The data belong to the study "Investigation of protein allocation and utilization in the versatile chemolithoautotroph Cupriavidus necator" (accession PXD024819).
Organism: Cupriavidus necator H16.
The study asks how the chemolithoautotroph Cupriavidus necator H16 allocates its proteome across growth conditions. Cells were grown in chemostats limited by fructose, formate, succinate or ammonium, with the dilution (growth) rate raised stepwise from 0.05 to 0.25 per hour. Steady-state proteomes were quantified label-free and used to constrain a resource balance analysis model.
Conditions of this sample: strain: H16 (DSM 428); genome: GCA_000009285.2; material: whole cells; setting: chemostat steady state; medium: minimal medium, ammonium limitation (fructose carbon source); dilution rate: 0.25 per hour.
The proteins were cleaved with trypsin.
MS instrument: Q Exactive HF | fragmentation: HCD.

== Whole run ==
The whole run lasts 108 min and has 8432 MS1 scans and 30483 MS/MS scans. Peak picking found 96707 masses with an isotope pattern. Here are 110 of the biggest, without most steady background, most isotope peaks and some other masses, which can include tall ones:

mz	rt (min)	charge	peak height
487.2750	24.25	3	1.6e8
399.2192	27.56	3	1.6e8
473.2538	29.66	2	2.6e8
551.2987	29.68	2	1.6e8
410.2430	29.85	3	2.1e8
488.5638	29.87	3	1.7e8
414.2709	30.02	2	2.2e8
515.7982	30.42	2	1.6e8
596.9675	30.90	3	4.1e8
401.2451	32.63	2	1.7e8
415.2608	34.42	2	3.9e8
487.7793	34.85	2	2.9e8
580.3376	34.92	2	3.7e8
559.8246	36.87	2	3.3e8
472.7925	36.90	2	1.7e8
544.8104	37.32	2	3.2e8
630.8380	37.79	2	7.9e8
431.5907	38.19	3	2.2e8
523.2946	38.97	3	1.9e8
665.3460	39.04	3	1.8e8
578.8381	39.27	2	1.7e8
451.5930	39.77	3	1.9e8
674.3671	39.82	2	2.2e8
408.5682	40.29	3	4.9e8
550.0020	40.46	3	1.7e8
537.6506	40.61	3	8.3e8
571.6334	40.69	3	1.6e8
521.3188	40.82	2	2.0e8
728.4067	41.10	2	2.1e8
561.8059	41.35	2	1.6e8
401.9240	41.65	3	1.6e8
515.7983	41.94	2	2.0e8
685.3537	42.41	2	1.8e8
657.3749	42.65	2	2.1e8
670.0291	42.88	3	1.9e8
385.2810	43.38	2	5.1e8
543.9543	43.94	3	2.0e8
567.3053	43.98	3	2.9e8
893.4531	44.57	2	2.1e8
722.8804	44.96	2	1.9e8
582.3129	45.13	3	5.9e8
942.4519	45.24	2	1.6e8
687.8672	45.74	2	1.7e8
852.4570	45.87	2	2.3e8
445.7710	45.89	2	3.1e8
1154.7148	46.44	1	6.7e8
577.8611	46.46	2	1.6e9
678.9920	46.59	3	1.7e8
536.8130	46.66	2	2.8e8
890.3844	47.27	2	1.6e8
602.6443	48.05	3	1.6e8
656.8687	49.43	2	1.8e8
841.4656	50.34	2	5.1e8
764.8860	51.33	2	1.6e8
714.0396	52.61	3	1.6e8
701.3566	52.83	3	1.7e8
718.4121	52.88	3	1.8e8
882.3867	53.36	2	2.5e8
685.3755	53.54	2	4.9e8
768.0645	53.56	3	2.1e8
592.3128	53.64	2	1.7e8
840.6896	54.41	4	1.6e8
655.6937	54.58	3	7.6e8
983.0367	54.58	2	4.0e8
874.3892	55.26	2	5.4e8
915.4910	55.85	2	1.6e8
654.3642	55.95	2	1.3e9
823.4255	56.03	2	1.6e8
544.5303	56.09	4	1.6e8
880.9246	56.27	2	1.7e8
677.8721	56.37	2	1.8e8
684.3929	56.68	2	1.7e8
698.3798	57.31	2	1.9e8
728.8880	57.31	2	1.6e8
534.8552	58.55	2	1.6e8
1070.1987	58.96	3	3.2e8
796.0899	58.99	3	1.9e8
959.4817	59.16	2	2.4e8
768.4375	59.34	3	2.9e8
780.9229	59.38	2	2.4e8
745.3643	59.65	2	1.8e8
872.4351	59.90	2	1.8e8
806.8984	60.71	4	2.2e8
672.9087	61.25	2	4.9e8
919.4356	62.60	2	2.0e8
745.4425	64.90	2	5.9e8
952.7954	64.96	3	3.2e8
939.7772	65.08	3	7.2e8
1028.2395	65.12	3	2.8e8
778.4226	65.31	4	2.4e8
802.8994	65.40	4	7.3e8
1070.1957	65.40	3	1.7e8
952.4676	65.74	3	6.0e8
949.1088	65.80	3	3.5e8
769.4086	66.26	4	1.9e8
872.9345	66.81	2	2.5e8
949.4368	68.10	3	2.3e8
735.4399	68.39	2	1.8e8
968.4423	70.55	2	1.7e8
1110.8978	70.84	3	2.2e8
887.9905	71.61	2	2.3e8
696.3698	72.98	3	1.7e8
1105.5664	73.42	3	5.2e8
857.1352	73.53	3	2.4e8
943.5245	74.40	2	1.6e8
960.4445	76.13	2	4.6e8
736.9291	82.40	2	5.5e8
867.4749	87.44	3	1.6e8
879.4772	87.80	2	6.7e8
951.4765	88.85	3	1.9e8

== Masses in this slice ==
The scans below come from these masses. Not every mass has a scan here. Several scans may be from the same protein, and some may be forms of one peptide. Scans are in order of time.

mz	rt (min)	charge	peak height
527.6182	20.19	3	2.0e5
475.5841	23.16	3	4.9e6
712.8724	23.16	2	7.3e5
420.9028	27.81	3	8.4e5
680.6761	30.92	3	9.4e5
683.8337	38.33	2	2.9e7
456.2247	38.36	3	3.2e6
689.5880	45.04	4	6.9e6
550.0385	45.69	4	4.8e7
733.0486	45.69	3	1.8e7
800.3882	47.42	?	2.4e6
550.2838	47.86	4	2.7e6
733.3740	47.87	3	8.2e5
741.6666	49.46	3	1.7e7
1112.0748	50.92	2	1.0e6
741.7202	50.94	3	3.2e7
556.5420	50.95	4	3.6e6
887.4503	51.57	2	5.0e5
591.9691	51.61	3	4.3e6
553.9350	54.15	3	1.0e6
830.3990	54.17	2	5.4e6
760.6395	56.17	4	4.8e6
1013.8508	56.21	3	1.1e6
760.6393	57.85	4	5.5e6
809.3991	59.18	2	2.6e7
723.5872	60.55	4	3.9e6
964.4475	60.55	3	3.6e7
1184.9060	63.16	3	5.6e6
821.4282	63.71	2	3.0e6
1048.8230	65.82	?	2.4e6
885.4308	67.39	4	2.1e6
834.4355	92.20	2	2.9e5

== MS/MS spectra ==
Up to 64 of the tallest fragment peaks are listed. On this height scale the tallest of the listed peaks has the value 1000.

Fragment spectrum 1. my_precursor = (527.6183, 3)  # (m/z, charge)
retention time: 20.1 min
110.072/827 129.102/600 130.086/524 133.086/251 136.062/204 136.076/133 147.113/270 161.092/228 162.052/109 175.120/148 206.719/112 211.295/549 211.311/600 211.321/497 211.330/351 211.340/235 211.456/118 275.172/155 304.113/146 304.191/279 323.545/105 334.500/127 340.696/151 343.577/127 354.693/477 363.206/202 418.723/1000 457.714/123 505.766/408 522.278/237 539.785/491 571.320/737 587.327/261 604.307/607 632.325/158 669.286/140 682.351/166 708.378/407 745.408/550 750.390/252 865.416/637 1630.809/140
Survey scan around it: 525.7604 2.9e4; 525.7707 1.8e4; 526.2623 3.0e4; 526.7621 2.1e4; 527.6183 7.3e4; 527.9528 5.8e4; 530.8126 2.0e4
Plausible peptides: {"RLTAEHQIEEVGAK": 0.99}
Source protein: Ketol-acid reductoisomerase (NADP(+)) (ilvC, Q0KCU2)
Marked peaks: 147.11 is y1 | 275.17 is y3 | 632.33 is y6 | 745.41 is y7 | 505.77 is y9^2 | 571.32 is b5 | 708.38 is b6 | 354.69 is b6^2 | 418.72 is b7^2 | 539.79 is b9^2 | 604.31 is b10^2 | 682.35 is b12^2 | 129.10 is y1-H2O | 130.09 is y1-NH3 | 110.07 is H immonium

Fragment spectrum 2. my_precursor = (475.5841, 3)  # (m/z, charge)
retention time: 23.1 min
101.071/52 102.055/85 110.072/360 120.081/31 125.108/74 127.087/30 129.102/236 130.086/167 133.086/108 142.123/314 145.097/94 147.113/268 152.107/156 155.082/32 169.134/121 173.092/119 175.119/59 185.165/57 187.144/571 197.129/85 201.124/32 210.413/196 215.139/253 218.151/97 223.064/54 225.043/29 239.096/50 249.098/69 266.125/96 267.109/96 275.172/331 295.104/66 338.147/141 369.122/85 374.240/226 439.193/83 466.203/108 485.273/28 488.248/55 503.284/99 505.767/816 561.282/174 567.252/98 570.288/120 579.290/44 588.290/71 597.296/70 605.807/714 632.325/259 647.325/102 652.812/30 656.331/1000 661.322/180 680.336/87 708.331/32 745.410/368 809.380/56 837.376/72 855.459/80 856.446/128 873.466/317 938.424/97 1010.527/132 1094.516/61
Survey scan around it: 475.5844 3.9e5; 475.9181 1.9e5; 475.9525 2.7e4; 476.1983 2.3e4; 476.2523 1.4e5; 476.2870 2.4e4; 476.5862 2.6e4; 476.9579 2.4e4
Against scan 1, the neutral mass is about 156.10 Da lighter. Shared peaks include scan 1's y1, y3, y6, y7 and y9^2.
Plausible peptides: {"LTAEHQIEEVGAK": 0.99}
Source protein: Ketol-acid reductoisomerase (NADP(+)) (ilvC, Q0KCU2)
Marked peaks: 147.11 is y1 | 218.15 is y2 | 275.17 is y3 | 374.24 is y4 | 503.28 is y5 | 632.33 is y6 | 745.41 is y7 | 873.47 is y8 | 1010.53 is y9 | 505.77 is y9^2 | 570.29 is y10^2 | 605.81 is y11^2 | 656.33 is y12^2 | 215.14 is b2 | 680.34 is b6 | 129.10 is y1-H2O | 130.09 is y1-NH3 | 201.12 is y2-NH3 | 485.27 is y5-H2O | 855.46 is y8-H2O | 856.45 is y8-NH3 | 561.28 is y10-H2O^2 | 597.30 is y11-NH3^2 | 647.33 is y12-H2O^2 | 197.13 is b2-H2O | 187.14 is a2 | 145.10 is internal TA-CO | 155.08 is internal TA-H2O | 173.09 is internal TA | 249.10 is internal EH-H2O | 266.13 is internal HQ | 267.11 is internal EH | 338.15 is internal AEH | 439.19 is internal TAEH | 466.20 is internal AEHQ | 101.07 is Q immonium | 102.06 is E immonium | 110.07 is H immonium

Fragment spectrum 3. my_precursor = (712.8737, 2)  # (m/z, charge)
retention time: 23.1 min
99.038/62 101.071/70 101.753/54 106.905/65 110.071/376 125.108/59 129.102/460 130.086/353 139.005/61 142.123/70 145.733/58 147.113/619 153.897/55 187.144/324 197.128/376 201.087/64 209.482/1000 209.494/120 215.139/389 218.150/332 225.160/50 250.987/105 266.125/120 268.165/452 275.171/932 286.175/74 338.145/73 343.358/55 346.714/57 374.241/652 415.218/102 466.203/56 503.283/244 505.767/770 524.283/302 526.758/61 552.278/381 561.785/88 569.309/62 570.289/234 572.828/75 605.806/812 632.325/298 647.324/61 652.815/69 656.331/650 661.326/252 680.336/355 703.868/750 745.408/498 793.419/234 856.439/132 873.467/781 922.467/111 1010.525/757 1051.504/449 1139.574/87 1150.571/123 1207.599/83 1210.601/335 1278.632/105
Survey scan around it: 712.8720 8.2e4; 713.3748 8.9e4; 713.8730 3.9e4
The same neutral mass as scan 2, at another charge and at about the same time. The peaks in common include scan 2's y6, y7, y8, y9, y9^2, y10^2, y11^2 and y12^2.
Plausible peptides: {"LTAEHQIEEVGAK": 0.99}
Source protein: Ketol-acid reductoisomerase (NADP(+)) (ilvC, Q0KCU2)
Marked peaks: 147.11 is y1 | 218.15 is y2 | 275.17 is y3 | 374.24 is y4 | 503.28 is y5 | 632.33 is y6 | 745.41 is y7 | 873.47 is y8 | 1010.53 is y9 | 505.77 is y9^2 | 1139.57 is y10 | 570.29 is y10^2 | 1210.60 is y11 | 605.81 is y11^2 | 656.33 is y12^2 | 215.14 is b2 | 286.18 is b3 | 415.22 is b4 | 552.28 is b5 | 680.34 is b6 | 793.42 is b7 | 922.47 is b8 | 1051.50 is b9 | 1150.57 is b10 | 1207.60 is b11 | 1278.63 is b12 | 129.10 is y1-H2O | 130.09 is y1-NH3 | 856.44 is y8-NH3 | 647.32 is y12-H2O^2 | 197.13 is b2-H2O | 268.17 is b3-H2O | 187.14 is a2 | 524.28 is a5 | 703.87 is precursor-H2O^2 | 201.09 is internal AE | 266.13 is internal HQ | 338.15 is internal AEH | 466.20 is internal AEHQ | 101.07 is Q immonium | 110.07 is H immonium

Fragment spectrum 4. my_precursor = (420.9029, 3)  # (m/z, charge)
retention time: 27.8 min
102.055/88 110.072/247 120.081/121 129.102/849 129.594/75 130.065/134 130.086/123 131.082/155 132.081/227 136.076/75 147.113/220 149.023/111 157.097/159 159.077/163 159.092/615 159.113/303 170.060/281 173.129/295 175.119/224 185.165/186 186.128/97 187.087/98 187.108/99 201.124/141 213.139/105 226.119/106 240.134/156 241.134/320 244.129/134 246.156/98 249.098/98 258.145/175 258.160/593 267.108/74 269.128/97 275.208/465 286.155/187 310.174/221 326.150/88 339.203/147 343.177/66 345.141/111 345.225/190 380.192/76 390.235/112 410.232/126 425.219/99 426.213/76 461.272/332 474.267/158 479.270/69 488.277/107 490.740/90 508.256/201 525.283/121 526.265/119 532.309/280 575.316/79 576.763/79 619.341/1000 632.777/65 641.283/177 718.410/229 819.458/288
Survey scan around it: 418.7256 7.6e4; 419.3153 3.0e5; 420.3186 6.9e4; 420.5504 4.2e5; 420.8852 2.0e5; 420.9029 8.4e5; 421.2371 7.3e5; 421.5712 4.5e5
Plausible peptides: {"WVGVTVSAADKK": 0.99}
Source protein: dTDP-4-dehydrorhamnose 3,5-epimerase (rfbC, Q0K7N9)
Marked peaks: 147.11 is y1 | 275.21 is y2 | 390.24 is y3 | 461.27 is y4 | 532.31 is y5 | 619.34 is y6 | 310.17 is y6^2 | 718.41 is y7 | 819.46 is y8 | 410.23 is y8^2 | 488.28 is y10^2 | 286.16 is b2 | 343.18 is b3 | 129.10 is y1-H2O | 130.09 is y1-NH3 | 129.59 is y2-NH3^2 | 187.11 is y3-NH3^2 | 258.15 is y5-NH3^2 | 479.27 is y10-H2O^2 | 525.28 is b5-H2O | 258.16 is a2 | 131.08 is internal SA-CO | 157.10 is internal VG | 159.08 is internal SA | 173.13 is internal VT-CO | 201.12 is internal VT | 244.13 is internal DK | 345.14 is internal SAAD | 159.09 is W immonium
Further peaks fit a co-eluting peptide: EHIFSATEVAR [z=3] - 175.12 is y1 | 246.16 is y2 | 267.11 is b2 | 345.23 is y3 | 380.19 is b3 | 474.27 is y4 | 575.32 is y5

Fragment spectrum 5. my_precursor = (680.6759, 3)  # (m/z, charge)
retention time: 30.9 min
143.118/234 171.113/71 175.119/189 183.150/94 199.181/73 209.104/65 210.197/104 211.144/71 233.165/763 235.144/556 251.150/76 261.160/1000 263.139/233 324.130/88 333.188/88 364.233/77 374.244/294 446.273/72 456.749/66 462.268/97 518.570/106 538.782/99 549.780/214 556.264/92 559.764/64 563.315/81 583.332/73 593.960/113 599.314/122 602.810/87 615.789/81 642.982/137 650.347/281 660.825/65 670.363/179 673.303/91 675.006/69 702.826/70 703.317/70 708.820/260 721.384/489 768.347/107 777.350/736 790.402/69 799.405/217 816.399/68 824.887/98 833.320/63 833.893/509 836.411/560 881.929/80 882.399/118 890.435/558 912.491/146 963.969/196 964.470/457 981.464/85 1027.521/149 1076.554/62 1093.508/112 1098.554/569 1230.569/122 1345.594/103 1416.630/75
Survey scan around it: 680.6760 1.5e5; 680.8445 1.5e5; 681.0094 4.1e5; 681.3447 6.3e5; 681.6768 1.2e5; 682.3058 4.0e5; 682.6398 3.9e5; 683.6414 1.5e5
Plausible peptides: {"IVLGC[Carbamidomethyl]NADVAGRHAQATMR": 0.30}
Marked peaks: 175.12 is y1 | 1027.52 is y9 | 1098.55 is y10 | 549.78 is y10^2 | 599.31 is y11^2 | 963.97 is y18^2 | 642.98 is y18^3 | 675.01 is precursor-NH3^3

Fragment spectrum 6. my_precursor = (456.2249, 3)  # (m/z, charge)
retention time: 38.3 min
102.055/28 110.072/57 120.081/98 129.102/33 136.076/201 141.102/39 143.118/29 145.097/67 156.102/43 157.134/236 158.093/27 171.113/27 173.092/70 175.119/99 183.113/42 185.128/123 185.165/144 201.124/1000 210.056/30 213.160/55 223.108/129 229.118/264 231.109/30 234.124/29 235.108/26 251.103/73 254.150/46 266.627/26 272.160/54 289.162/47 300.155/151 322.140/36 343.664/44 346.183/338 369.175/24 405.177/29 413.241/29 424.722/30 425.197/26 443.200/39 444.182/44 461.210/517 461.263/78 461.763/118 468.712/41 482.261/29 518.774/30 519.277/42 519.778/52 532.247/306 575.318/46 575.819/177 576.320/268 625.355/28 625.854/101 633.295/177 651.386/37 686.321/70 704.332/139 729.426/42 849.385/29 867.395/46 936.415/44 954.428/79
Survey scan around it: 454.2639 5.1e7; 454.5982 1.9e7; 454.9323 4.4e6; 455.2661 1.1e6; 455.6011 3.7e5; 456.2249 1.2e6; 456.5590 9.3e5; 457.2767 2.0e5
Plausible peptides: {"DIALSYATAN[Deamidated]GGGR": 0.99}
Source protein: Ketol-acid reductoisomerase (NADP(+)) (ilvC, Q0KCU2)
Marked peaks: 175.12 is y1 | 289.16 is y3 | 346.18 is y4 | 461.21 is y5 | 231.11 is y5^2 | 532.25 is y6 | 266.63 is y6^2 | 633.30 is y7 | 704.33 is y8 | 867.40 is y9 | 954.43 is y10 | 229.12 is b2 | 300.16 is b3 | 413.24 is b4 | 158.09 is y1-NH3 | 444.18 is y5-NH3 | 686.32 is y8-H2O | 343.66 is y8-H2O^2 | 849.39 is y9-H2O | 425.20 is y9-H2O^2 | 936.42 is y10-H2O | 468.71 is y10-H2O^2 | 482.26 is b5-H2O | 201.12 is a2 | 272.16 is a3 | 145.10 is internal AT-CO | 157.13 is internal IA-CO | 173.09 is internal AT | 185.13 is internal IA | 223.11 is internal SY-CO | 235.11 is internal YA | 251.10 is internal SY | 322.14 is internal SYA | 136.08 is Y immonium

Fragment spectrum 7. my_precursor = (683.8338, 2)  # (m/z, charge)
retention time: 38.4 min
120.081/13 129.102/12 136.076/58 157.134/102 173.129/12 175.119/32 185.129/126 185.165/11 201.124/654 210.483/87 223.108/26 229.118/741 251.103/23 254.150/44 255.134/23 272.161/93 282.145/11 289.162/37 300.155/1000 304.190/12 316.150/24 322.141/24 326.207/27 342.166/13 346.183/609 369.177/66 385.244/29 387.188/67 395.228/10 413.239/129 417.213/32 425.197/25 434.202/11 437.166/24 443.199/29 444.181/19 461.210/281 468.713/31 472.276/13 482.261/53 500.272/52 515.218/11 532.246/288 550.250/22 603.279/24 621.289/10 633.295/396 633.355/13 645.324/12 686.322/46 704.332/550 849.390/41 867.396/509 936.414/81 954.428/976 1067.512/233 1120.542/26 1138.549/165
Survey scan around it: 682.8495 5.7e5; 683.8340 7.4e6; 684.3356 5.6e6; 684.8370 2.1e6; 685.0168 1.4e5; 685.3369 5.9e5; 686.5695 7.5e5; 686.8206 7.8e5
Same neutral mass as scan 6, in a different charge state and at about the same time. Shared peaks include scan 6's y3, y4, y5, y6, y7, y8, y9 and y10.
Plausible peptides: {"DIALSYATAN[Deamidated]GGGR": 0.99}
Source protein: Ketol-acid reductoisomerase (NADP(+)) (ilvC, Q0KCU2)
Marked peaks: 175.12 is y1 | 289.16 is y3 | 346.18 is y4 | 461.21 is y5 | 532.25 is y6 | 633.30 is y7 | 704.33 is y8 | 867.40 is y9 | 434.20 is y9^2 | 954.43 is y10 | 1067.51 is y11 | 1138.55 is y12 | 229.12 is b2 | 300.16 is b3 | 413.24 is b4 | 500.27 is b5 | 444.18 is y5-NH3 | 515.22 is y6-NH3 | 686.32 is y8-H2O | 849.39 is y9-H2O | 425.20 is y9-H2O^2 | 936.41 is y10-H2O | 468.71 is y10-H2O^2 | 1120.54 is y12-H2O | 282.15 is b3-H2O | 395.23 is b4-H2O | 482.26 is b5-H2O | 645.32 is b6-H2O | 201.12 is a2 | 272.16 is a3 | 385.24 is a4 | 472.28 is a5 | 157.13 is internal IA-CO | 185.13 is internal IA | 223.11 is internal SY-CO | 251.10 is internal SY | 322.14 is internal SYA | 136.08 is Y immonium

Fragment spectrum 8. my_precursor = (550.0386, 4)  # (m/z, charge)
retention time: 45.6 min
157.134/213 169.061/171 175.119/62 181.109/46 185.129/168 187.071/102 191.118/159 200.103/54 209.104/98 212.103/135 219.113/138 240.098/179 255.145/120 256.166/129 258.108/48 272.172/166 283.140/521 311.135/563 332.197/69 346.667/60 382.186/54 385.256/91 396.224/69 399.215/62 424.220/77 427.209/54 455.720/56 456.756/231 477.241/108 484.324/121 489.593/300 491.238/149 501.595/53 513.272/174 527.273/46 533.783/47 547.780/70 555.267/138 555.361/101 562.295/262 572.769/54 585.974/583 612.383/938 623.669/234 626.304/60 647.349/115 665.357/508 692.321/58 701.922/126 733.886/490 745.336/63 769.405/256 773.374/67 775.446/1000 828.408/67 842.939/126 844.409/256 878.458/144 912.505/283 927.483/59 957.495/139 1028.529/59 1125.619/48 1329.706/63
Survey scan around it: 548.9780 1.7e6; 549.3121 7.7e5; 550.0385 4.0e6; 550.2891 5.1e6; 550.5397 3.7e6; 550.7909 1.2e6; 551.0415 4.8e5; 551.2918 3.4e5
Plausible peptides: {"EGAALAFAHGFNVHYGAVIPR": 0.99}
Source protein: Ketol-acid reductoisomerase (NADP(+)) (ilvC, Q0KCU2)
Marked peaks: 175.12 is y1 | 272.17 is y2 | 385.26 is y3 | 484.32 is y4 | 555.36 is y5 | 612.38 is y6 | 775.45 is y7 | 912.51 is y8 | 456.76 is y8^2 | 1125.62 is y10 | 1329.71 is y12 | 665.36 is y12^2 | 733.89 is y13^2 | 489.59 is y13^3 | 769.41 is y14^2 | 842.94 is y15^2 | 562.30 is y15^3 | 878.46 is y16^2 | 585.97 is y16^3 | 623.67 is y17^3 | 647.35 is y18^3 | 187.07 is b2 | 258.11 is b3 | 513.27 is b6 | 255.15 is y2-NH3 | 169.06 is b2-H2O | 240.10 is b3-H2O | 311.14 is b4-H2O | 424.22 is b5-H2O | 157.13 is internal AL-CO | 181.11 is internal AH-CO | 185.13 is internal AL | 191.12 is internal AF-CO | 200.10 is internal GAA | 209.10 is internal AH | 219.11 is internal AF | 256.17 is internal AAL | 332.20 is internal LAF | 427.21 is internal AFAH

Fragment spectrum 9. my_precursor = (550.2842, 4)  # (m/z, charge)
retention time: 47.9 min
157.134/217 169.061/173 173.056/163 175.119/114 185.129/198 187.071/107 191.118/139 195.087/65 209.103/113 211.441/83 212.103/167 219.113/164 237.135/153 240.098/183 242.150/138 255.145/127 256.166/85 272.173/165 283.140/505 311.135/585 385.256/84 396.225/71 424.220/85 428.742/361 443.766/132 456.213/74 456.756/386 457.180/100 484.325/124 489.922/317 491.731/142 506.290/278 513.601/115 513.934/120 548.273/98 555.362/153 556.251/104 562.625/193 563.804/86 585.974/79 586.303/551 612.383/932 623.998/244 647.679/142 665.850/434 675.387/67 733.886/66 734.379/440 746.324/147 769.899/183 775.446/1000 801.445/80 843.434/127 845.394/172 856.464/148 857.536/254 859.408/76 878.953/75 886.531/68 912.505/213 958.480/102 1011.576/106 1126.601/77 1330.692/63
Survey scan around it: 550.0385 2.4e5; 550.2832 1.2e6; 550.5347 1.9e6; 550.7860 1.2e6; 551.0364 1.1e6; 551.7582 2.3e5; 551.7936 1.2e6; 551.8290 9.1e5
Relative to scan 8, the neutral mass is about 0.98 Da heavier. The peaks in common include that scan's y2, y3, y4, y5, y6, y7, y8 and y8^2. Moved by the same mass, divided by the ion's charge: scan 8's y10 to 1126.60, y12 to 1330.69, y12^2 to 665.85, y13^2 to 734.38, y13^3 to 489.92.
Plausible peptides: {"EGAALAFAHGFN[Deamidated]VHYGAVIPR": 0.99}
Source protein: Ketol-acid reductoisomerase (NADP(+)) (ilvC, Q0KCU2)
Marked peaks: 175.12 is y1 | 272.17 is y2 | 385.26 is y3 | 484.33 is y4 | 555.36 is y5 | 612.38 is y6 | 775.45 is y7 | 912.51 is y8 | 456.76 is y8^2 | 1011.58 is y9 | 506.29 is y9^2 | 1126.60 is y10 | 563.80 is y10^2 | 1330.69 is y12 | 665.85 is y12^2 | 734.38 is y13^2 | 489.92 is y13^3 | 769.90 is y14^2 | 513.60 is y14^3 | 843.43 is y15^2 | 562.63 is y15^3 | 878.95 is y16^2 | 586.30 is y16^3 | 624.00 is y17^3 | 647.68 is y18^3 | 187.07 is b2 | 255.15 is y2-NH3 | 169.06 is b2-H2O | 240.10 is b3-H2O | 311.14 is b4-H2O | 424.22 is b5-H2O | 157.13 is internal AL-CO | 185.13 is internal AL | 191.12 is internal AF-CO | 195.09 is internal HG | 209.10 is internal AH | 219.11 is internal AF | 237.14 is internal VH | 256.17 is internal AAL | 457.18 is internal HGFN[Deamidated] | 513.93 is y14^3 iso1

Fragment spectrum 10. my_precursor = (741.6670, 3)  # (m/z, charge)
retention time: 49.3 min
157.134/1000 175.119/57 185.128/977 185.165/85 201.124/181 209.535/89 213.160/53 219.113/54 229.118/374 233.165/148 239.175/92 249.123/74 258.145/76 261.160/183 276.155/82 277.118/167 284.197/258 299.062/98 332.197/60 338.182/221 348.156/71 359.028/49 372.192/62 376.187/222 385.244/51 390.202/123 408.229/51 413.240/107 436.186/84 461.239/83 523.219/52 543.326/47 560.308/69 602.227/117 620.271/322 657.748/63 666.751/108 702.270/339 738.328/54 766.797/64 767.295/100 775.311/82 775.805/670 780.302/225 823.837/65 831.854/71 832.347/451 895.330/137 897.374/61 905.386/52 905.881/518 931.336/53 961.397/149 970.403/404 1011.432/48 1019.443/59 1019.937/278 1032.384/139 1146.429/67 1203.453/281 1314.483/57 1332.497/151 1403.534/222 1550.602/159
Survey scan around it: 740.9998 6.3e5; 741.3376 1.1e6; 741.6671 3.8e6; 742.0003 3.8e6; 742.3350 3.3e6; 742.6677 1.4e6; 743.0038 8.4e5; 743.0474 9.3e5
Plausible peptides: no confident match

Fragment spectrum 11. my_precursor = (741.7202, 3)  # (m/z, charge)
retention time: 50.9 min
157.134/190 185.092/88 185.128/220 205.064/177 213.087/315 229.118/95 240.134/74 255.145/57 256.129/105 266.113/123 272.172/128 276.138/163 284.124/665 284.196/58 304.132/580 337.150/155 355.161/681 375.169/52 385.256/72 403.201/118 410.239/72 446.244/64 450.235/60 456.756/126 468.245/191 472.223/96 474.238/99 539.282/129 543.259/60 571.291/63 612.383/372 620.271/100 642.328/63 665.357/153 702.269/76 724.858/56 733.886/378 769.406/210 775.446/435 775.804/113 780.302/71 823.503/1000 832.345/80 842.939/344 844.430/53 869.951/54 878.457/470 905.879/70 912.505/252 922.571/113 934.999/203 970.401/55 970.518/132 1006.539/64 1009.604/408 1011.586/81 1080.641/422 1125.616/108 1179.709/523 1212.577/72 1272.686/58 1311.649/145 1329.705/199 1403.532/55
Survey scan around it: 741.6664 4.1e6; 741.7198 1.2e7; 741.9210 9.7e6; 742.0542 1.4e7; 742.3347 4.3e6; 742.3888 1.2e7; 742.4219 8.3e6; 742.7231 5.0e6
Relative to scan 8, this peptide measures about 26.01 Da heavier. Recurring here: that scan's y8^2, y10, y12, y12^2, y13^2, y14^2, y15^2 and y16^2. Moved by the same mass: that scan's b2 to 213.09, b3 to 284.12, b6 to 539.28.
Plausible peptides: {"[Delta:H(2)C(2)]-EGAALAFAHGFNVHYGAVIPR": 0.85}
Source protein: Ketol-acid reductoisomerase (NADP(+)) (ilvC, Q0KCU2)
Marked peaks: 272.17 is y2 | 385.26 is y3 | 612.38 is y6 | 775.45 is y7 | 912.51 is y8 | 456.76 is y8^2 | 1125.62 is y10 | 1272.69 is y11 | 1329.71 is y12 | 665.36 is y12^2 | 733.89 is y13^2 | 769.41 is y14^2 | 842.94 is y15^2 | 878.46 is y16^2 | 935.00 is y17^2 | 970.52 is y18^2 | 213.09 is b2 | 284.12 is b3 | 355.16 is b4 | 468.25 is b5 | 539.28 is b6 | 1212.58 is b12 | 1311.65 is b13 | 724.86 is b14^2 | 255.15 is y2-NH3 | 869.95 is y16-NH3^2 | 266.11 is b3-H2O | 337.15 is b4-H2O | 450.24 is b5-H2O | 185.09 is a2 | 256.13 is a3 | 157.13 is internal AL-CO | 185.13 is internal AL | 284.20 is internal AVI

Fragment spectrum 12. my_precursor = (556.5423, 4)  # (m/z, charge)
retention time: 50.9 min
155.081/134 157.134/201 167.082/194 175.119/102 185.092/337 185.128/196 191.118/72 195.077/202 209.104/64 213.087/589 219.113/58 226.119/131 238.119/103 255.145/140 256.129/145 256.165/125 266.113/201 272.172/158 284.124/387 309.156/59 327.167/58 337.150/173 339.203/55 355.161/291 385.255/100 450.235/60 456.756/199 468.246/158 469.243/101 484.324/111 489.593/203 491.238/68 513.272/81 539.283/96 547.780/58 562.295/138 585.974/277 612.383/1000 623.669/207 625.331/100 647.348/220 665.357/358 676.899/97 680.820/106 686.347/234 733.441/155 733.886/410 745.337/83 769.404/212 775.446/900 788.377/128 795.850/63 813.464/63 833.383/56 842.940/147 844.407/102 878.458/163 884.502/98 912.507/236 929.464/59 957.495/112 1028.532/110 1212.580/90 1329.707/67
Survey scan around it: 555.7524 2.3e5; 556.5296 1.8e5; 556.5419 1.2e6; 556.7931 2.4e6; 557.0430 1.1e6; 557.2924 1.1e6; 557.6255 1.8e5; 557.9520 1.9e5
The same neutral mass as scan 11, at another charge and at about the same time. The peaks in common include that scan's y8, y8^2, y12, y12^2, y13^2, y14^2, y15^2 and y16^2.
Plausible peptides: {"[Delta:H(2)C(2)]-EGAALAFAHGFNVHYGAVIPR": 0.80}
Source protein: Ketol-acid reductoisomerase (NADP(+)) (ilvC, Q0KCU2), if the peptide is right
Marked peaks: 175.12 is y1 | 272.17 is y2 | 385.26 is y3 | 484.32 is y4 | 612.38 is y6 | 775.45 is y7 | 912.51 is y8 | 456.76 is y8^2 | 1329.71 is y12 | 665.36 is y12^2 | 733.89 is y13^2 | 489.59 is y13^3 | 769.40 is y14^2 | 513.27 is y14^3 | 842.94 is y15^2 | 562.30 is y15^3 | 878.46 is y16^2 | 585.97 is y16^3 | 623.67 is y17^3 | 647.35 is y18^3 | 213.09 is b2 | 284.12 is b3 | 355.16 is b4 | 468.25 is b5 | 539.28 is b6 | 686.35 is b7 | 1212.58 is b12 | 255.15 is y2-NH3 | 195.08 is b2-H2O | 266.11 is b3-H2O | 337.15 is b4-H2O | 450.24 is b5-H2O | 185.09 is a2 | 256.13 is a3 | 327.17 is a4 | 157.13 is internal AL-CO | 185.13 is internal AL | 191.12 is internal AF-CO | 209.10 is internal AH | 219.11 is internal AF | 256.17 is internal AAL

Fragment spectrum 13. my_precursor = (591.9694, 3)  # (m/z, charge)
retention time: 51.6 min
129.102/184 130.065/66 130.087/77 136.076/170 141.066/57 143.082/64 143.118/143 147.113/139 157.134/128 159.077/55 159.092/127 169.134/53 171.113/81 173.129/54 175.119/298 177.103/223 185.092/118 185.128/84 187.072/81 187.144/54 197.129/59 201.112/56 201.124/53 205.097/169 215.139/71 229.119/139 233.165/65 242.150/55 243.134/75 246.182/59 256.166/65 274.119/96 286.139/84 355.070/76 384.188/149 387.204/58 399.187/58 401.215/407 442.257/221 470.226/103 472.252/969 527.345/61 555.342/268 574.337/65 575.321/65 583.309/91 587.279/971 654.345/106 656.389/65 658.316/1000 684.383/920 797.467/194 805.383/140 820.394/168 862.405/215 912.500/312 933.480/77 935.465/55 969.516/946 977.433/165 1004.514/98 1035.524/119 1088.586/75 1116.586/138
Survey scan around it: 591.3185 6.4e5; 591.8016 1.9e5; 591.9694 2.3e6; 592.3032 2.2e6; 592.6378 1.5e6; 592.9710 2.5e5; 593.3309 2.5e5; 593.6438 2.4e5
Plausible peptides: {"RWVLELDGFADAPER": 0.99}
Source protein: Fe-S assembly protein IscX (H16_A1165, Q0KCG5)
Marked peaks: 175.12 is y1 | 401.22 is y3 | 201.11 is y3^2 | 472.25 is y4 | 587.28 is y5 | 658.32 is y6 | 805.38 is y7 | 862.41 is y8 | 977.43 is y9 | 442.26 is b3 | 555.34 is b4 | 684.38 is b5 | 797.47 is b6 | 912.50 is b7 | 969.52 is b8 | 1116.59 is b9 | 384.19 is y3-NH3 | 527.35 is a4 | 656.39 is a5 | 1088.59 is a9 | 159.08 is internal AD-CO | 177.10 is internal GF-CO | 187.07 is internal AD | 201.12 is internal LD-CO | 205.10 is internal GF | 215.14 is internal LE-CO | 229.12 is internal LD | 243.13 is internal LE | 286.14 is internal LDG | 159.09 is W immonium

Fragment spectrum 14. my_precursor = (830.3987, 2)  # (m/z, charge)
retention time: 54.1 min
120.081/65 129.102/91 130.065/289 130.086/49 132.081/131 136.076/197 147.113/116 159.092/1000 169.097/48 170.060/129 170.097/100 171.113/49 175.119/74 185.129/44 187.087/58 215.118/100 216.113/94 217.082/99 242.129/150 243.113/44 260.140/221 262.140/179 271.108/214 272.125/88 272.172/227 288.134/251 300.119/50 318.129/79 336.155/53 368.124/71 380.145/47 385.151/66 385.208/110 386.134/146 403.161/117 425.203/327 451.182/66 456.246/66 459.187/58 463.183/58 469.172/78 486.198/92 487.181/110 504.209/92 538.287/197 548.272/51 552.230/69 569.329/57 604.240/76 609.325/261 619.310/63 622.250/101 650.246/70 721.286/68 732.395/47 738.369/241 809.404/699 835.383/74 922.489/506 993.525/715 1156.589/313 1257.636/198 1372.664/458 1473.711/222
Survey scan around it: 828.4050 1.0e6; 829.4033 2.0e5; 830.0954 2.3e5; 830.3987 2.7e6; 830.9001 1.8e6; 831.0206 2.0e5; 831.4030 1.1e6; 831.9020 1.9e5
Plausible peptides: {"WTDTYAIAEALYDK": 0.99}
Source protein: Fe-S assembly protein IscX (H16_A1165, Q0KCG5)
Marked peaks: 147.11 is y1 | 262.14 is y2 | 425.20 is y3 | 538.29 is y4 | 609.33 is y5 | 738.37 is y6 | 809.40 is y7 | 922.49 is y8 | 993.53 is y9 | 1156.59 is y10 | 1257.64 is y11 | 1372.66 is y12 | 1473.71 is y13 | 288.13 is b2 | 403.16 is b3 | 504.21 is b4 | 129.10 is y1-H2O | 130.09 is y1-NH3 | 385.15 is b3-H2O | 486.20 is b4-H2O | 260.14 is a2 | 185.13 is internal AI | 217.08 is internal TD | 272.13 is internal AEA | 300.12 is internal TDT-H2O | 318.13 is internal TDT | 336.16 is internal TYA | 380.15 is internal DTY | 385.21 is internal AIAE | 451.18 is internal DTYA | 136.08 is Y immonium | 159.09 is W immonium

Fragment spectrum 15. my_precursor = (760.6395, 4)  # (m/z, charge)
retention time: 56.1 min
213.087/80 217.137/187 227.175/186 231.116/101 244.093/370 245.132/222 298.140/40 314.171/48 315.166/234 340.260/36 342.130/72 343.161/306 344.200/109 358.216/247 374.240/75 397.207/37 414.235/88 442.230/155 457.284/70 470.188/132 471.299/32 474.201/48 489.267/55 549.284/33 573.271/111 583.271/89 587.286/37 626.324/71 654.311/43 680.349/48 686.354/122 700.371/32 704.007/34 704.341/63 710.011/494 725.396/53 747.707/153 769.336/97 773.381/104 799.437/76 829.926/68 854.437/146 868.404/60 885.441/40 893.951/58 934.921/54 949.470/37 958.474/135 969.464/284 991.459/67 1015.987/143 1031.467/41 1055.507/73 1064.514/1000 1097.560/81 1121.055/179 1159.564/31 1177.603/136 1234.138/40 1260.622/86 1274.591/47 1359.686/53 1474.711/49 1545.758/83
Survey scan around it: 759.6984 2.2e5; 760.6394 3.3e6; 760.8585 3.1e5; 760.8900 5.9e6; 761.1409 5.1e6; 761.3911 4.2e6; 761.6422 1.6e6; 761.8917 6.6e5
Plausible peptides: {"GADVVMILLPDEQIADVYKN[Deamidated]EVHDNIK": 0.99}
Source protein: Ketol-acid reductoisomerase (NADP(+)) (ilvC, Q0KCU2)
Marked peaks: 374.24 is y3 | 489.27 is y4 | 626.32 is y5 | 725.40 is y6 | 854.44 is y7 | 969.46 is y8 | 1097.56 is y9 | 549.28 is y9^2 | 1260.62 is y10 | 1359.69 is y11 | 680.35 is y11^2 | 1474.71 is y12 | 1545.76 is y13 | 773.38 is y13^2 | 829.93 is y14^2 | 893.95 is y15^2 | 958.47 is y16^2 | 1015.99 is y17^2 | 1064.51 is y18^2 | 710.01 is y18^3 | 1121.06 is y19^2 | 747.71 is y19^3 | 1177.60 is y20^2 | 1234.14 is y21^2 | 244.09 is b3 | 343.16 is b4 | 442.23 is b5 | 573.27 is b6 | 686.35 is b7 | 799.44 is b8 | 885.44 is y15-NH3^2 | 949.47 is y16-H2O^2 | 1055.51 is y18-H2O^2 | 315.17 is a4 | 414.24 is a5 | 213.09 is internal PD | 217.14 is internal MI-CO | 227.18 is internal IL | 231.12 is internal VM | 245.13 is internal MI | 314.17 is internal DVV | 340.26 is internal ILL | 342.13 is internal PDE | 344.20 is internal VMI | 358.22 is internal MIL | 457.28 is internal VMIL | 470.19 is internal PDEQ | 471.30 is internal MILL | 583.27 is internal PDEQI | 654.31 is internal PDEQIA

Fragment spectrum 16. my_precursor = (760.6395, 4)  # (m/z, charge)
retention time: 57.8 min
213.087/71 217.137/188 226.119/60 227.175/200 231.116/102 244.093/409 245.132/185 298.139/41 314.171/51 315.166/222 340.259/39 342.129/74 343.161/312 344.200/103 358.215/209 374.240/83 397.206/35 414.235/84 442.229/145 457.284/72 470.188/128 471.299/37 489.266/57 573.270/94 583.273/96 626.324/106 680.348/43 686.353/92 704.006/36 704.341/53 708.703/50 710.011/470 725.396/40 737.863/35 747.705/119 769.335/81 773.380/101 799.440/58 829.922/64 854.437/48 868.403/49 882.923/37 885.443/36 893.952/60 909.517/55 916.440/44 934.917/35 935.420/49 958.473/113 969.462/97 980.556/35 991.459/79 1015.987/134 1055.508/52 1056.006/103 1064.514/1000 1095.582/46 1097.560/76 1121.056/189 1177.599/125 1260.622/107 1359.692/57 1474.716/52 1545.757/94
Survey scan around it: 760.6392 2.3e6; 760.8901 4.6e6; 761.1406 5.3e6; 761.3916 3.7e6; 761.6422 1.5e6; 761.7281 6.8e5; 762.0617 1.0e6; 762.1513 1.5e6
Same precursor as scan 15, but 2 min later. The peaks in common include scan 15's y15^2, y16^2, y17^2, y18^2, y18^3, y19^2, y19^3 and y20^2.
Plausible peptides: {"GADVVMILLPDEQIADVYKN[Deamidated]EVHDNIK": 0.99}
Source protein: Ketol-acid reductoisomerase (NADP(+)) (ilvC, Q0KCU2)
Marked peaks: 374.24 is y3 | 489.27 is y4 | 626.32 is y5 | 725.40 is y6 | 854.44 is y7 | 969.46 is y8 | 1097.56 is y9 | 1260.62 is y10 | 1359.69 is y11 | 680.35 is y11^2 | 1474.72 is y12 | 737.86 is y12^2 | 1545.76 is y13 | 773.38 is y13^2 | 829.92 is y14^2 | 893.95 is y15^2 | 958.47 is y16^2 | 1015.99 is y17^2 | 1064.51 is y18^2 | 710.01 is y18^3 | 1121.06 is y19^2 | 747.71 is y19^3 | 1177.60 is y20^2 | 244.09 is b3 | 343.16 is b4 | 442.23 is b5 | 573.27 is b6 | 686.35 is b7 | 799.44 is b8 | 885.44 is y15-NH3^2 | 1055.51 is y18-H2O^2 | 1056.01 is y18-NH3^2 | 315.17 is a4 | 414.24 is a5 | 213.09 is internal PD | 217.14 is internal MI-CO | 227.18 is internal IL | 231.12 is internal VM | 245.13 is internal MI | 314.17 is internal DVV | 340.26 is internal ILL | 342.13 is internal PDE | 344.20 is internal VMI | 358.22 is internal MIL | 457.28 is internal VMIL | 470.19 is internal PDEQ | 471.30 is internal MILL | 583.27 is internal PDEQI

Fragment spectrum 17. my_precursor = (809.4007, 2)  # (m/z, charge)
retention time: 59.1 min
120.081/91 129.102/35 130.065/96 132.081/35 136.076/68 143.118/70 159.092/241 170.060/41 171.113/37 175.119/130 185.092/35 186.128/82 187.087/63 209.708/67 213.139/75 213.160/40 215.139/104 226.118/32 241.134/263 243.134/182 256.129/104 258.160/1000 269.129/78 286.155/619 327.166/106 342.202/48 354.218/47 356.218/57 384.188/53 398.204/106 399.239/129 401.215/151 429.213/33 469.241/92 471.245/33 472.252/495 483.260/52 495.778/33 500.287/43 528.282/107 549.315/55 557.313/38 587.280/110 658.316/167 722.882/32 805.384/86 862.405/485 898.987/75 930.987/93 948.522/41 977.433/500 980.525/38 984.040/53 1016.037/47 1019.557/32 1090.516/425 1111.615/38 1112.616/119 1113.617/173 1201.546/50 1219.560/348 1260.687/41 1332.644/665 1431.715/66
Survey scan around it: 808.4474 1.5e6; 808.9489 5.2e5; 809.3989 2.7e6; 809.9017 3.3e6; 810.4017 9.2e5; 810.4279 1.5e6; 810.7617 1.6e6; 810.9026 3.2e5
Against scan 13, the neutral mass is about 156.10 Da lighter. Recurring here: that scan's y1, y3, y4, y5, y6, y7, y8 and y9. Shifted by that mass: that scan's b3 to 286.16 (b2 here), b4 to 399.24 (b3 here), b5 to 528.28 (b4 here).
Plausible peptides: {"WVLELDGFADAPER": 0.99}
Source protein: Fe-S assembly protein IscX (H16_A1165, Q0KCG5)
Marked peaks: 175.12 is y1 | 401.22 is y3 | 472.25 is y4 | 587.28 is y5 | 658.32 is y6 | 805.38 is y7 | 862.41 is y8 | 977.43 is y9 | 1090.52 is y10 | 1219.56 is y11 | 1332.64 is y12 | 1431.72 is y13 | 286.16 is b2 | 399.24 is b3 | 528.28 is b4 | 384.19 is y3-NH3 | 1201.55 is y11-H2O | 258.16 is a2 | 500.29 is a4 | 213.16 is internal VL | 215.14 is internal LE-CO | 243.13 is internal LE | 342.20 is internal VLE | 356.22 is internal LEL | 471.25 is internal LELD | 120.08 is F immonium | 159.09 is W immonium

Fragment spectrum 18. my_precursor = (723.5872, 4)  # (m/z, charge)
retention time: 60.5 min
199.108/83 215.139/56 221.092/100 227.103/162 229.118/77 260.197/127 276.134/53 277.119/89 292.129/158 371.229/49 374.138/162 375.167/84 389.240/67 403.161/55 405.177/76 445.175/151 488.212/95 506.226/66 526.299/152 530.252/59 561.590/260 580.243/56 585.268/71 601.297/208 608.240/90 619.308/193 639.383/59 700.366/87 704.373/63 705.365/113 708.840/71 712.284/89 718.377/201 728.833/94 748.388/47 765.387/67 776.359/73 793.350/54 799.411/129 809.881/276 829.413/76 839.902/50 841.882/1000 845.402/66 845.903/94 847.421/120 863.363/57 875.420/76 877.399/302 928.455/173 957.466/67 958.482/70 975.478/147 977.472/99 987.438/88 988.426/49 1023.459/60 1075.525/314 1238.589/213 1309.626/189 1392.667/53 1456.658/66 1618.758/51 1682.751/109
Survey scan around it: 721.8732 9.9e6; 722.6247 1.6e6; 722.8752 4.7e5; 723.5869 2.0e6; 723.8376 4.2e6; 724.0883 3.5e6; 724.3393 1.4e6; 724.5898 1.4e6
Plausible peptides: {"AGFETLVEAGYAPEM[Oxidation]AYFEC[Carbamidomethyl]LHELK": 0.99}
Source protein: Ketol-acid reductoisomerase (NADP(+)) (ilvC, Q0KCU2)
Marked peaks: 260.20 is y2 | 389.24 is y3 | 526.30 is y4 | 639.38 is y5 | 799.41 is y6 | 928.46 is y7 | 1075.53 is y8 | 1238.59 is y9 | 1309.63 is y10 | 1456.66 is y11 | 728.83 is y11^2 | 793.35 is y12^2 | 1682.75 is y13 | 841.88 is y13^2 | 561.59 is y13^3 | 877.40 is y14^2 | 585.27 is y14^3 | 987.44 is y16^2 | 276.13 is b3 | 405.18 is b4 | 506.23 is b5 | 619.31 is b6 | 718.38 is b7 | 847.42 is b8 | 975.48 is b10 | 371.23 is y3-H2O | 1392.67 is y11-CH4SO | 1618.76 is y13-CH4SO | 809.88 is y13-CH4SO^2 | 845.40 is y14-CH4SO^2 | 488.21 is b5-H2O | 601.30 is b6-H2O | 700.37 is b7-H2O | 829.41 is b8-H2O | 957.47 is b10-H2O | 199.11 is internal PE-CO | 215.14 is internal TL | 221.09 is internal GY | 227.10 is internal PE | 229.12 is internal VE | 277.12 is internal FE | 292.13 is internal AGY | 374.14 is internal PEM[Oxidation] | 403.16 is internal EC[Carbamidomethyl]L | 445.18 is internal APEM[Oxidation] | 608.24 is internal PEM[Oxidation]AY | 845.90 is y14-CH4SO^2 iso1

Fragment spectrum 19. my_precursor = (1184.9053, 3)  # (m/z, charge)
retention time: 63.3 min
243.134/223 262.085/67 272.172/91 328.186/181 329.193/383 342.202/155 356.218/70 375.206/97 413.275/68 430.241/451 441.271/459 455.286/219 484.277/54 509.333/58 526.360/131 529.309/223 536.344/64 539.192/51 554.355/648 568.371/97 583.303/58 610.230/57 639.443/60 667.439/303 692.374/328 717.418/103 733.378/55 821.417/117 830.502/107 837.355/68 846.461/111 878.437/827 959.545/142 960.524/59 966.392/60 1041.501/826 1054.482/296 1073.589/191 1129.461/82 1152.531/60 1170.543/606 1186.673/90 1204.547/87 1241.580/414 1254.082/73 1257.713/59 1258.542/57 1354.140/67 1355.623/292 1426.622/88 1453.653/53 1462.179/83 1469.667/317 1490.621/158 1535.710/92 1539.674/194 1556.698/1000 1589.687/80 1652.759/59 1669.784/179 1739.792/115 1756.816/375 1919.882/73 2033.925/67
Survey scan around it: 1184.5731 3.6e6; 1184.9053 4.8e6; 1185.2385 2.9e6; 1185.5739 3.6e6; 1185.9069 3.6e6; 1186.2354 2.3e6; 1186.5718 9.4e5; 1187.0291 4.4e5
Plausible peptides: {"LIVDLIYEGGIANM[Oxidation]NYSISNNAEYGEYVTGPR with an M+1 precursor": 0.98}
Source protein: Ketol-acid reductoisomerase (NADP(+)) (ilvC, Q0KCU2)
Marked peaks: 272.17 is y2 | 329.19 is y3 | 430.24 is y4 | 529.31 is y5 | 692.37 is y6 | 821.42 is y7 | 878.44 is y8 | 1041.50 is y9 | 1170.54 is y10 | 1241.58 is y11 | 1355.62 is y12 | 1469.67 is y13 | 1556.70 is y14 | 1669.78 is y15 | 1756.82 is y16 | 1919.88 is y17 | 2033.93 is y18 | 441.27 is b4 | 554.36 is b5 | 667.44 is b6 | 830.50 is b7 | 959.55 is b8 | 1073.59 is b10 | 1186.67 is b11 | 1257.71 is b12 | 1152.53 is y10-H2O | 1539.67 is y14-NH3 | 1652.76 is y15-NH3 | 1739.79 is y16-NH3 | 536.34 is b5-H2O | 413.28 is a4 | 526.36 is a5 | 639.44 is a6 | 262.09 is internal NM[Oxidation] | 328.19 is internal IVD | 342.20 is internal DLI | 539.19 is internal NM[Oxidation]NY

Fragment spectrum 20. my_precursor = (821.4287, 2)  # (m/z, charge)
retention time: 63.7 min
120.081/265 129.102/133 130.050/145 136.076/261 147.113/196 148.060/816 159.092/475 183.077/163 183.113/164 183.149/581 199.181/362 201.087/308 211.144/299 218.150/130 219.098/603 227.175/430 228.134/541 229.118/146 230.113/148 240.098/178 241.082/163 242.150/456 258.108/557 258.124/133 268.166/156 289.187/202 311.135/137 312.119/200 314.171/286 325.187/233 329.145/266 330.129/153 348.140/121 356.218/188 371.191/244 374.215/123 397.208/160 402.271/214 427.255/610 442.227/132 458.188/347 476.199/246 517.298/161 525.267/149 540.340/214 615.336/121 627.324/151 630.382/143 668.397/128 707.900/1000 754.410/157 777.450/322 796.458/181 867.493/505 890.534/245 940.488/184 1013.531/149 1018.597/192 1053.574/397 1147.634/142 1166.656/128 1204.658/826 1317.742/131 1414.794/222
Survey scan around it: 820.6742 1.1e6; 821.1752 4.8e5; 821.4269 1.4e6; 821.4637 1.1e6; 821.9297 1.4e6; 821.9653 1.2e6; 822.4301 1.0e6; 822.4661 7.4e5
Plausible peptides: {"ILEAIQQAWIQEAE": 0.99}
Source protein: Fe-S assembly protein IscX (H16_A1165, Q0KCG5)
Marked peaks: 148.06 is y1 | 219.10 is y2 | 348.14 is y3 | 476.20 is y4 | 227.18 is b2 | 356.22 is b3 | 427.26 is b4 | 540.34 is b5 | 668.40 is b6 | 796.46 is b7 | 867.49 is b8 | 1053.57 is b9 | 1166.66 is b10 | 130.05 is y1-H2O | 201.09 is y2-H2O | 330.13 is y3-H2O | 458.19 is y4-H2O | 199.18 is a2 | 311.14 is internal QEA-H2O | 314.17 is internal LEA | 329.15 is internal QEA | 371.19 is internal IQE | 442.23 is internal EAIQ | 159.09 is W immonium

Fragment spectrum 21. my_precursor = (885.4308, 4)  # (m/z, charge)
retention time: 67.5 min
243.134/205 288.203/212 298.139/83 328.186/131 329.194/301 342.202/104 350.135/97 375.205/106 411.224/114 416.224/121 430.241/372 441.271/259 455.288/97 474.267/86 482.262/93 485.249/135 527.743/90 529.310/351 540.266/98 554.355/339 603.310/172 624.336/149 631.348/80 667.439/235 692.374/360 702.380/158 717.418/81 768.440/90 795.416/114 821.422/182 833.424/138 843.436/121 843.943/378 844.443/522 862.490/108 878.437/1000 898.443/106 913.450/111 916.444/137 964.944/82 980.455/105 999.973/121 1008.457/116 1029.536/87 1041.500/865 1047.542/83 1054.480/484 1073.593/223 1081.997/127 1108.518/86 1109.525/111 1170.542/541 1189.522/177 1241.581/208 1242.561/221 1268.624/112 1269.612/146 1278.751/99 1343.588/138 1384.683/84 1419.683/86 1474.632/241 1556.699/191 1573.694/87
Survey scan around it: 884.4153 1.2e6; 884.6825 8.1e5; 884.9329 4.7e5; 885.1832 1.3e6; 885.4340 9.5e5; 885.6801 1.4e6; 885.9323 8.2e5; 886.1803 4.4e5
Plausible peptides: {"LIVDLIYEGGIAN[Deamidated]MNYSISNNAEYGEYVTGPR with an M+2 precursor": 0.40, "LIVDLIYEGGIANMN[Deamidated]YSISNNAEYGEYVTGPR with an M+2 precursor": 0.35, "LIVDLIYEGGIANMNYSISNNAEYGEYVTGPR with an M+3 precursor": 0.05}
Either deamidation, or the instrument picked a heavier isotope.
Source protein: Ketol-acid reductoisomerase (NADP(+)) (ilvC, Q0KCU2)
Marked peaks (top candidate): 329.19 is y3 | 430.24 is y4 | 529.31 is y5 | 692.37 is y6 | 821.42 is y7 | 878.44 is y8 | 1041.50 is y9 | 1170.54 is y10 | 1241.58 is y11 | 1556.70 is y14 | 441.27 is b4 | 554.36 is b5 | 667.44 is b6 | 1073.59 is b10 | 1008.46 is y18-H2O^2 | 328.19 is internal IVD | 342.20 is internal DLI | 350.14 is internal YEG

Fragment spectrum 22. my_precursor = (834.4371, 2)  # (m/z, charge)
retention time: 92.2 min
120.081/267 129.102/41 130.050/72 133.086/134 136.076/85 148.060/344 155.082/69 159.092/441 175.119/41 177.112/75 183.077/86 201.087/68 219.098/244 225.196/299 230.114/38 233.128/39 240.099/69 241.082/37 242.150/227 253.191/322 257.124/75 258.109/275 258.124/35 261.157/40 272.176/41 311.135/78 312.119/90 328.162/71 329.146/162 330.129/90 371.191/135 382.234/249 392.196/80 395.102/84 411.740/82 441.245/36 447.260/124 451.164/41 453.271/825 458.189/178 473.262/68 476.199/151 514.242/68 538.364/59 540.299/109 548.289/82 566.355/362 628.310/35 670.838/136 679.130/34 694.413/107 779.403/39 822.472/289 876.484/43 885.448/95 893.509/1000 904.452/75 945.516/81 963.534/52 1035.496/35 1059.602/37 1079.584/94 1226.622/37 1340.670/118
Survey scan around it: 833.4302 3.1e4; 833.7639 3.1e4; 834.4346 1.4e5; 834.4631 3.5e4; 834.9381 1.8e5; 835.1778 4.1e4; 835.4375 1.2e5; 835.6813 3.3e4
Compared with scan 20, the neutral mass is about 26.02 Da heavier. The peaks in common include that scan's y1, y2 and y4. Shifted by that mass: scan 20's b2 to 253.19, b3 to 382.23, b4 to 453.27, b5 to 566.36, b6 to 694.41.
Plausible peptides: {"[Delta:H(2)C(2)]-ILEAIQQAWIQEAE": 0.90}
Source protein: Fe-S assembly protein IscX (H16_A1165, Q0KCG5)
Marked peaks: 148.06 is y1 | 219.10 is y2 | 476.20 is y4 | 253.19 is b2 | 382.23 is b3 | 453.27 is b4 | 566.36 is b5 | 694.41 is b6 | 822.47 is b7 | 893.51 is b8 | 1079.58 is b9 | 130.05 is y1-H2O | 201.09 is y2-H2O | 330.13 is y3-H2O | 458.19 is y4-H2O | 876.48 is b8-NH3 | 225.20 is a2 | 538.36 is a5 | 230.11 is internal QE-CO | 240.10 is internal QE-H2O | 242.15 is internal IQ | 257.12 is internal QQ | 258.11 is internal QE | 258.12 is internal AW | 311.14 is internal QEA-H2O | 328.16 is internal QQA | 329.15 is internal QEA | 371.19 is internal IQE | 441.25 is internal AIQQ | 514.24 is internal QQAW | 159.09 is W immonium

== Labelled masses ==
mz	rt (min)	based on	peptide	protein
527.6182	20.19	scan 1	RLTAEHQIEEVGAK	ilvC
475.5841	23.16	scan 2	LTAEHQIEEVGAK	ilvC
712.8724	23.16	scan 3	LTAEHQIEEVGAK	ilvC
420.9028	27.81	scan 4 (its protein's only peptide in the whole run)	WVGVTVSAADKK	rfbC (rests on one peptide)
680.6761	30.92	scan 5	IVLGC[Carbamidomethyl]NADVAGRHAQATMR (only a guess)	-
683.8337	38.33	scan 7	DIALSYATAN[Deamidated]GGGR	ilvC
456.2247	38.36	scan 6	DIALSYATAN[Deamidated]GGGR	ilvC
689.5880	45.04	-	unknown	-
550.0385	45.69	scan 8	EGAALAFAHGFNVHYGAVIPR	ilvC
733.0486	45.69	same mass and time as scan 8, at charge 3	EGAALAFAHGFNVHYGAVIPR	ilvC
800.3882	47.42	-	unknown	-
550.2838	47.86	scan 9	EGAALAFAHGFN[Deamidated]VHYGAVIPR	ilvC
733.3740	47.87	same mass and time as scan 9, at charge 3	EGAALAFAHGFN[Deamidated]VHYGAVIPR	ilvC
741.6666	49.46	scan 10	unknown	-
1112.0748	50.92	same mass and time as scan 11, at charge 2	[Delta:H(2)C(2)]-EGAALAFAHGFNVHYGAVIPR	ilvC
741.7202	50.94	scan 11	[Delta:H(2)C(2)]-EGAALAFAHGFNVHYGAVIPR	ilvC
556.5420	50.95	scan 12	[Delta:H(2)C(2)]-EGAALAFAHGFNVHYGAVIPR (uncertain)	ilvC, if the peptide is right
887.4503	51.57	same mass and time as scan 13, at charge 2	RWVLELDGFADAPER	Fe-S assembly protein IscX (Q0KCG5)
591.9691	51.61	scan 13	RWVLELDGFADAPER	Fe-S assembly protein IscX (Q0KCG5)
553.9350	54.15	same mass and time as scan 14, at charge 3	WTDTYAIAEALYDK	Fe-S assembly protein IscX (Q0KCG5)
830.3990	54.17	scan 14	WTDTYAIAEALYDK	Fe-S assembly protein IscX (Q0KCG5)
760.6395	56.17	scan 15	GADVVMILLPDEQIADVYKN[Deamidated]EVHDNIK	ilvC
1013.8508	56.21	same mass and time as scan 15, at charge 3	GADVVMILLPDEQIADVYKN[Deamidated]EVHDNIK	ilvC
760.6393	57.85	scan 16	GADVVMILLPDEQIADVYKN[Deamidated]EVHDNIK	ilvC
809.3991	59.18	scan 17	WVLELDGFADAPER	Fe-S assembly protein IscX (Q0KCG5)
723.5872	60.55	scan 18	AGFETLVEAGYAPEM[Oxidation]AYFEC[Carbamidomethyl]LHELK	ilvC
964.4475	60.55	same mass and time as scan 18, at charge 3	AGFETLVEAGYAPEM[Oxidation]AYFEC[Carbamidomethyl]LHELK	ilvC
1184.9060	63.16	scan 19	LIVDLIYEGGIANM[Oxidation]NYSISNNAEYGEYVTGPR with an M+1 precursor	ilvC
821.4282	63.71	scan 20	ILEAIQQAWIQEAE	Fe-S assembly protein IscX (Q0KCG5)
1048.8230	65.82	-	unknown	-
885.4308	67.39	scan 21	LIVDLIYEGGIAN[Deamidated]MNYSISNNAEYGEYVTGPR with an M+2 precursor (uncertain)	ilvC
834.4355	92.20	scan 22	[Delta:H(2)C(2)]-ILEAIQQAWIQEAE	Fe-S assembly protein IscX (Q0KCG5)

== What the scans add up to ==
- Scans 1, 2, 3, 6, 7, 8, 9, 11, 15, 16, 18, 19 and 21: 7 peptides of Ketol-acid reductoisomerase (NADP(+)) (ilvC, Q0KCU2). These scans cover residues 72-119, 162-175, 208-264 and 306-319 of its 338 residues. Scan 12 may belong here too.
- Scans 13, 14, 17, 20 and 22: 4 peptides of Fe-S assembly protein IscX (H16_A1165, Q0KCG5). These scans cover residues 3-16, 32-46 and 51-64 of its 64 residues.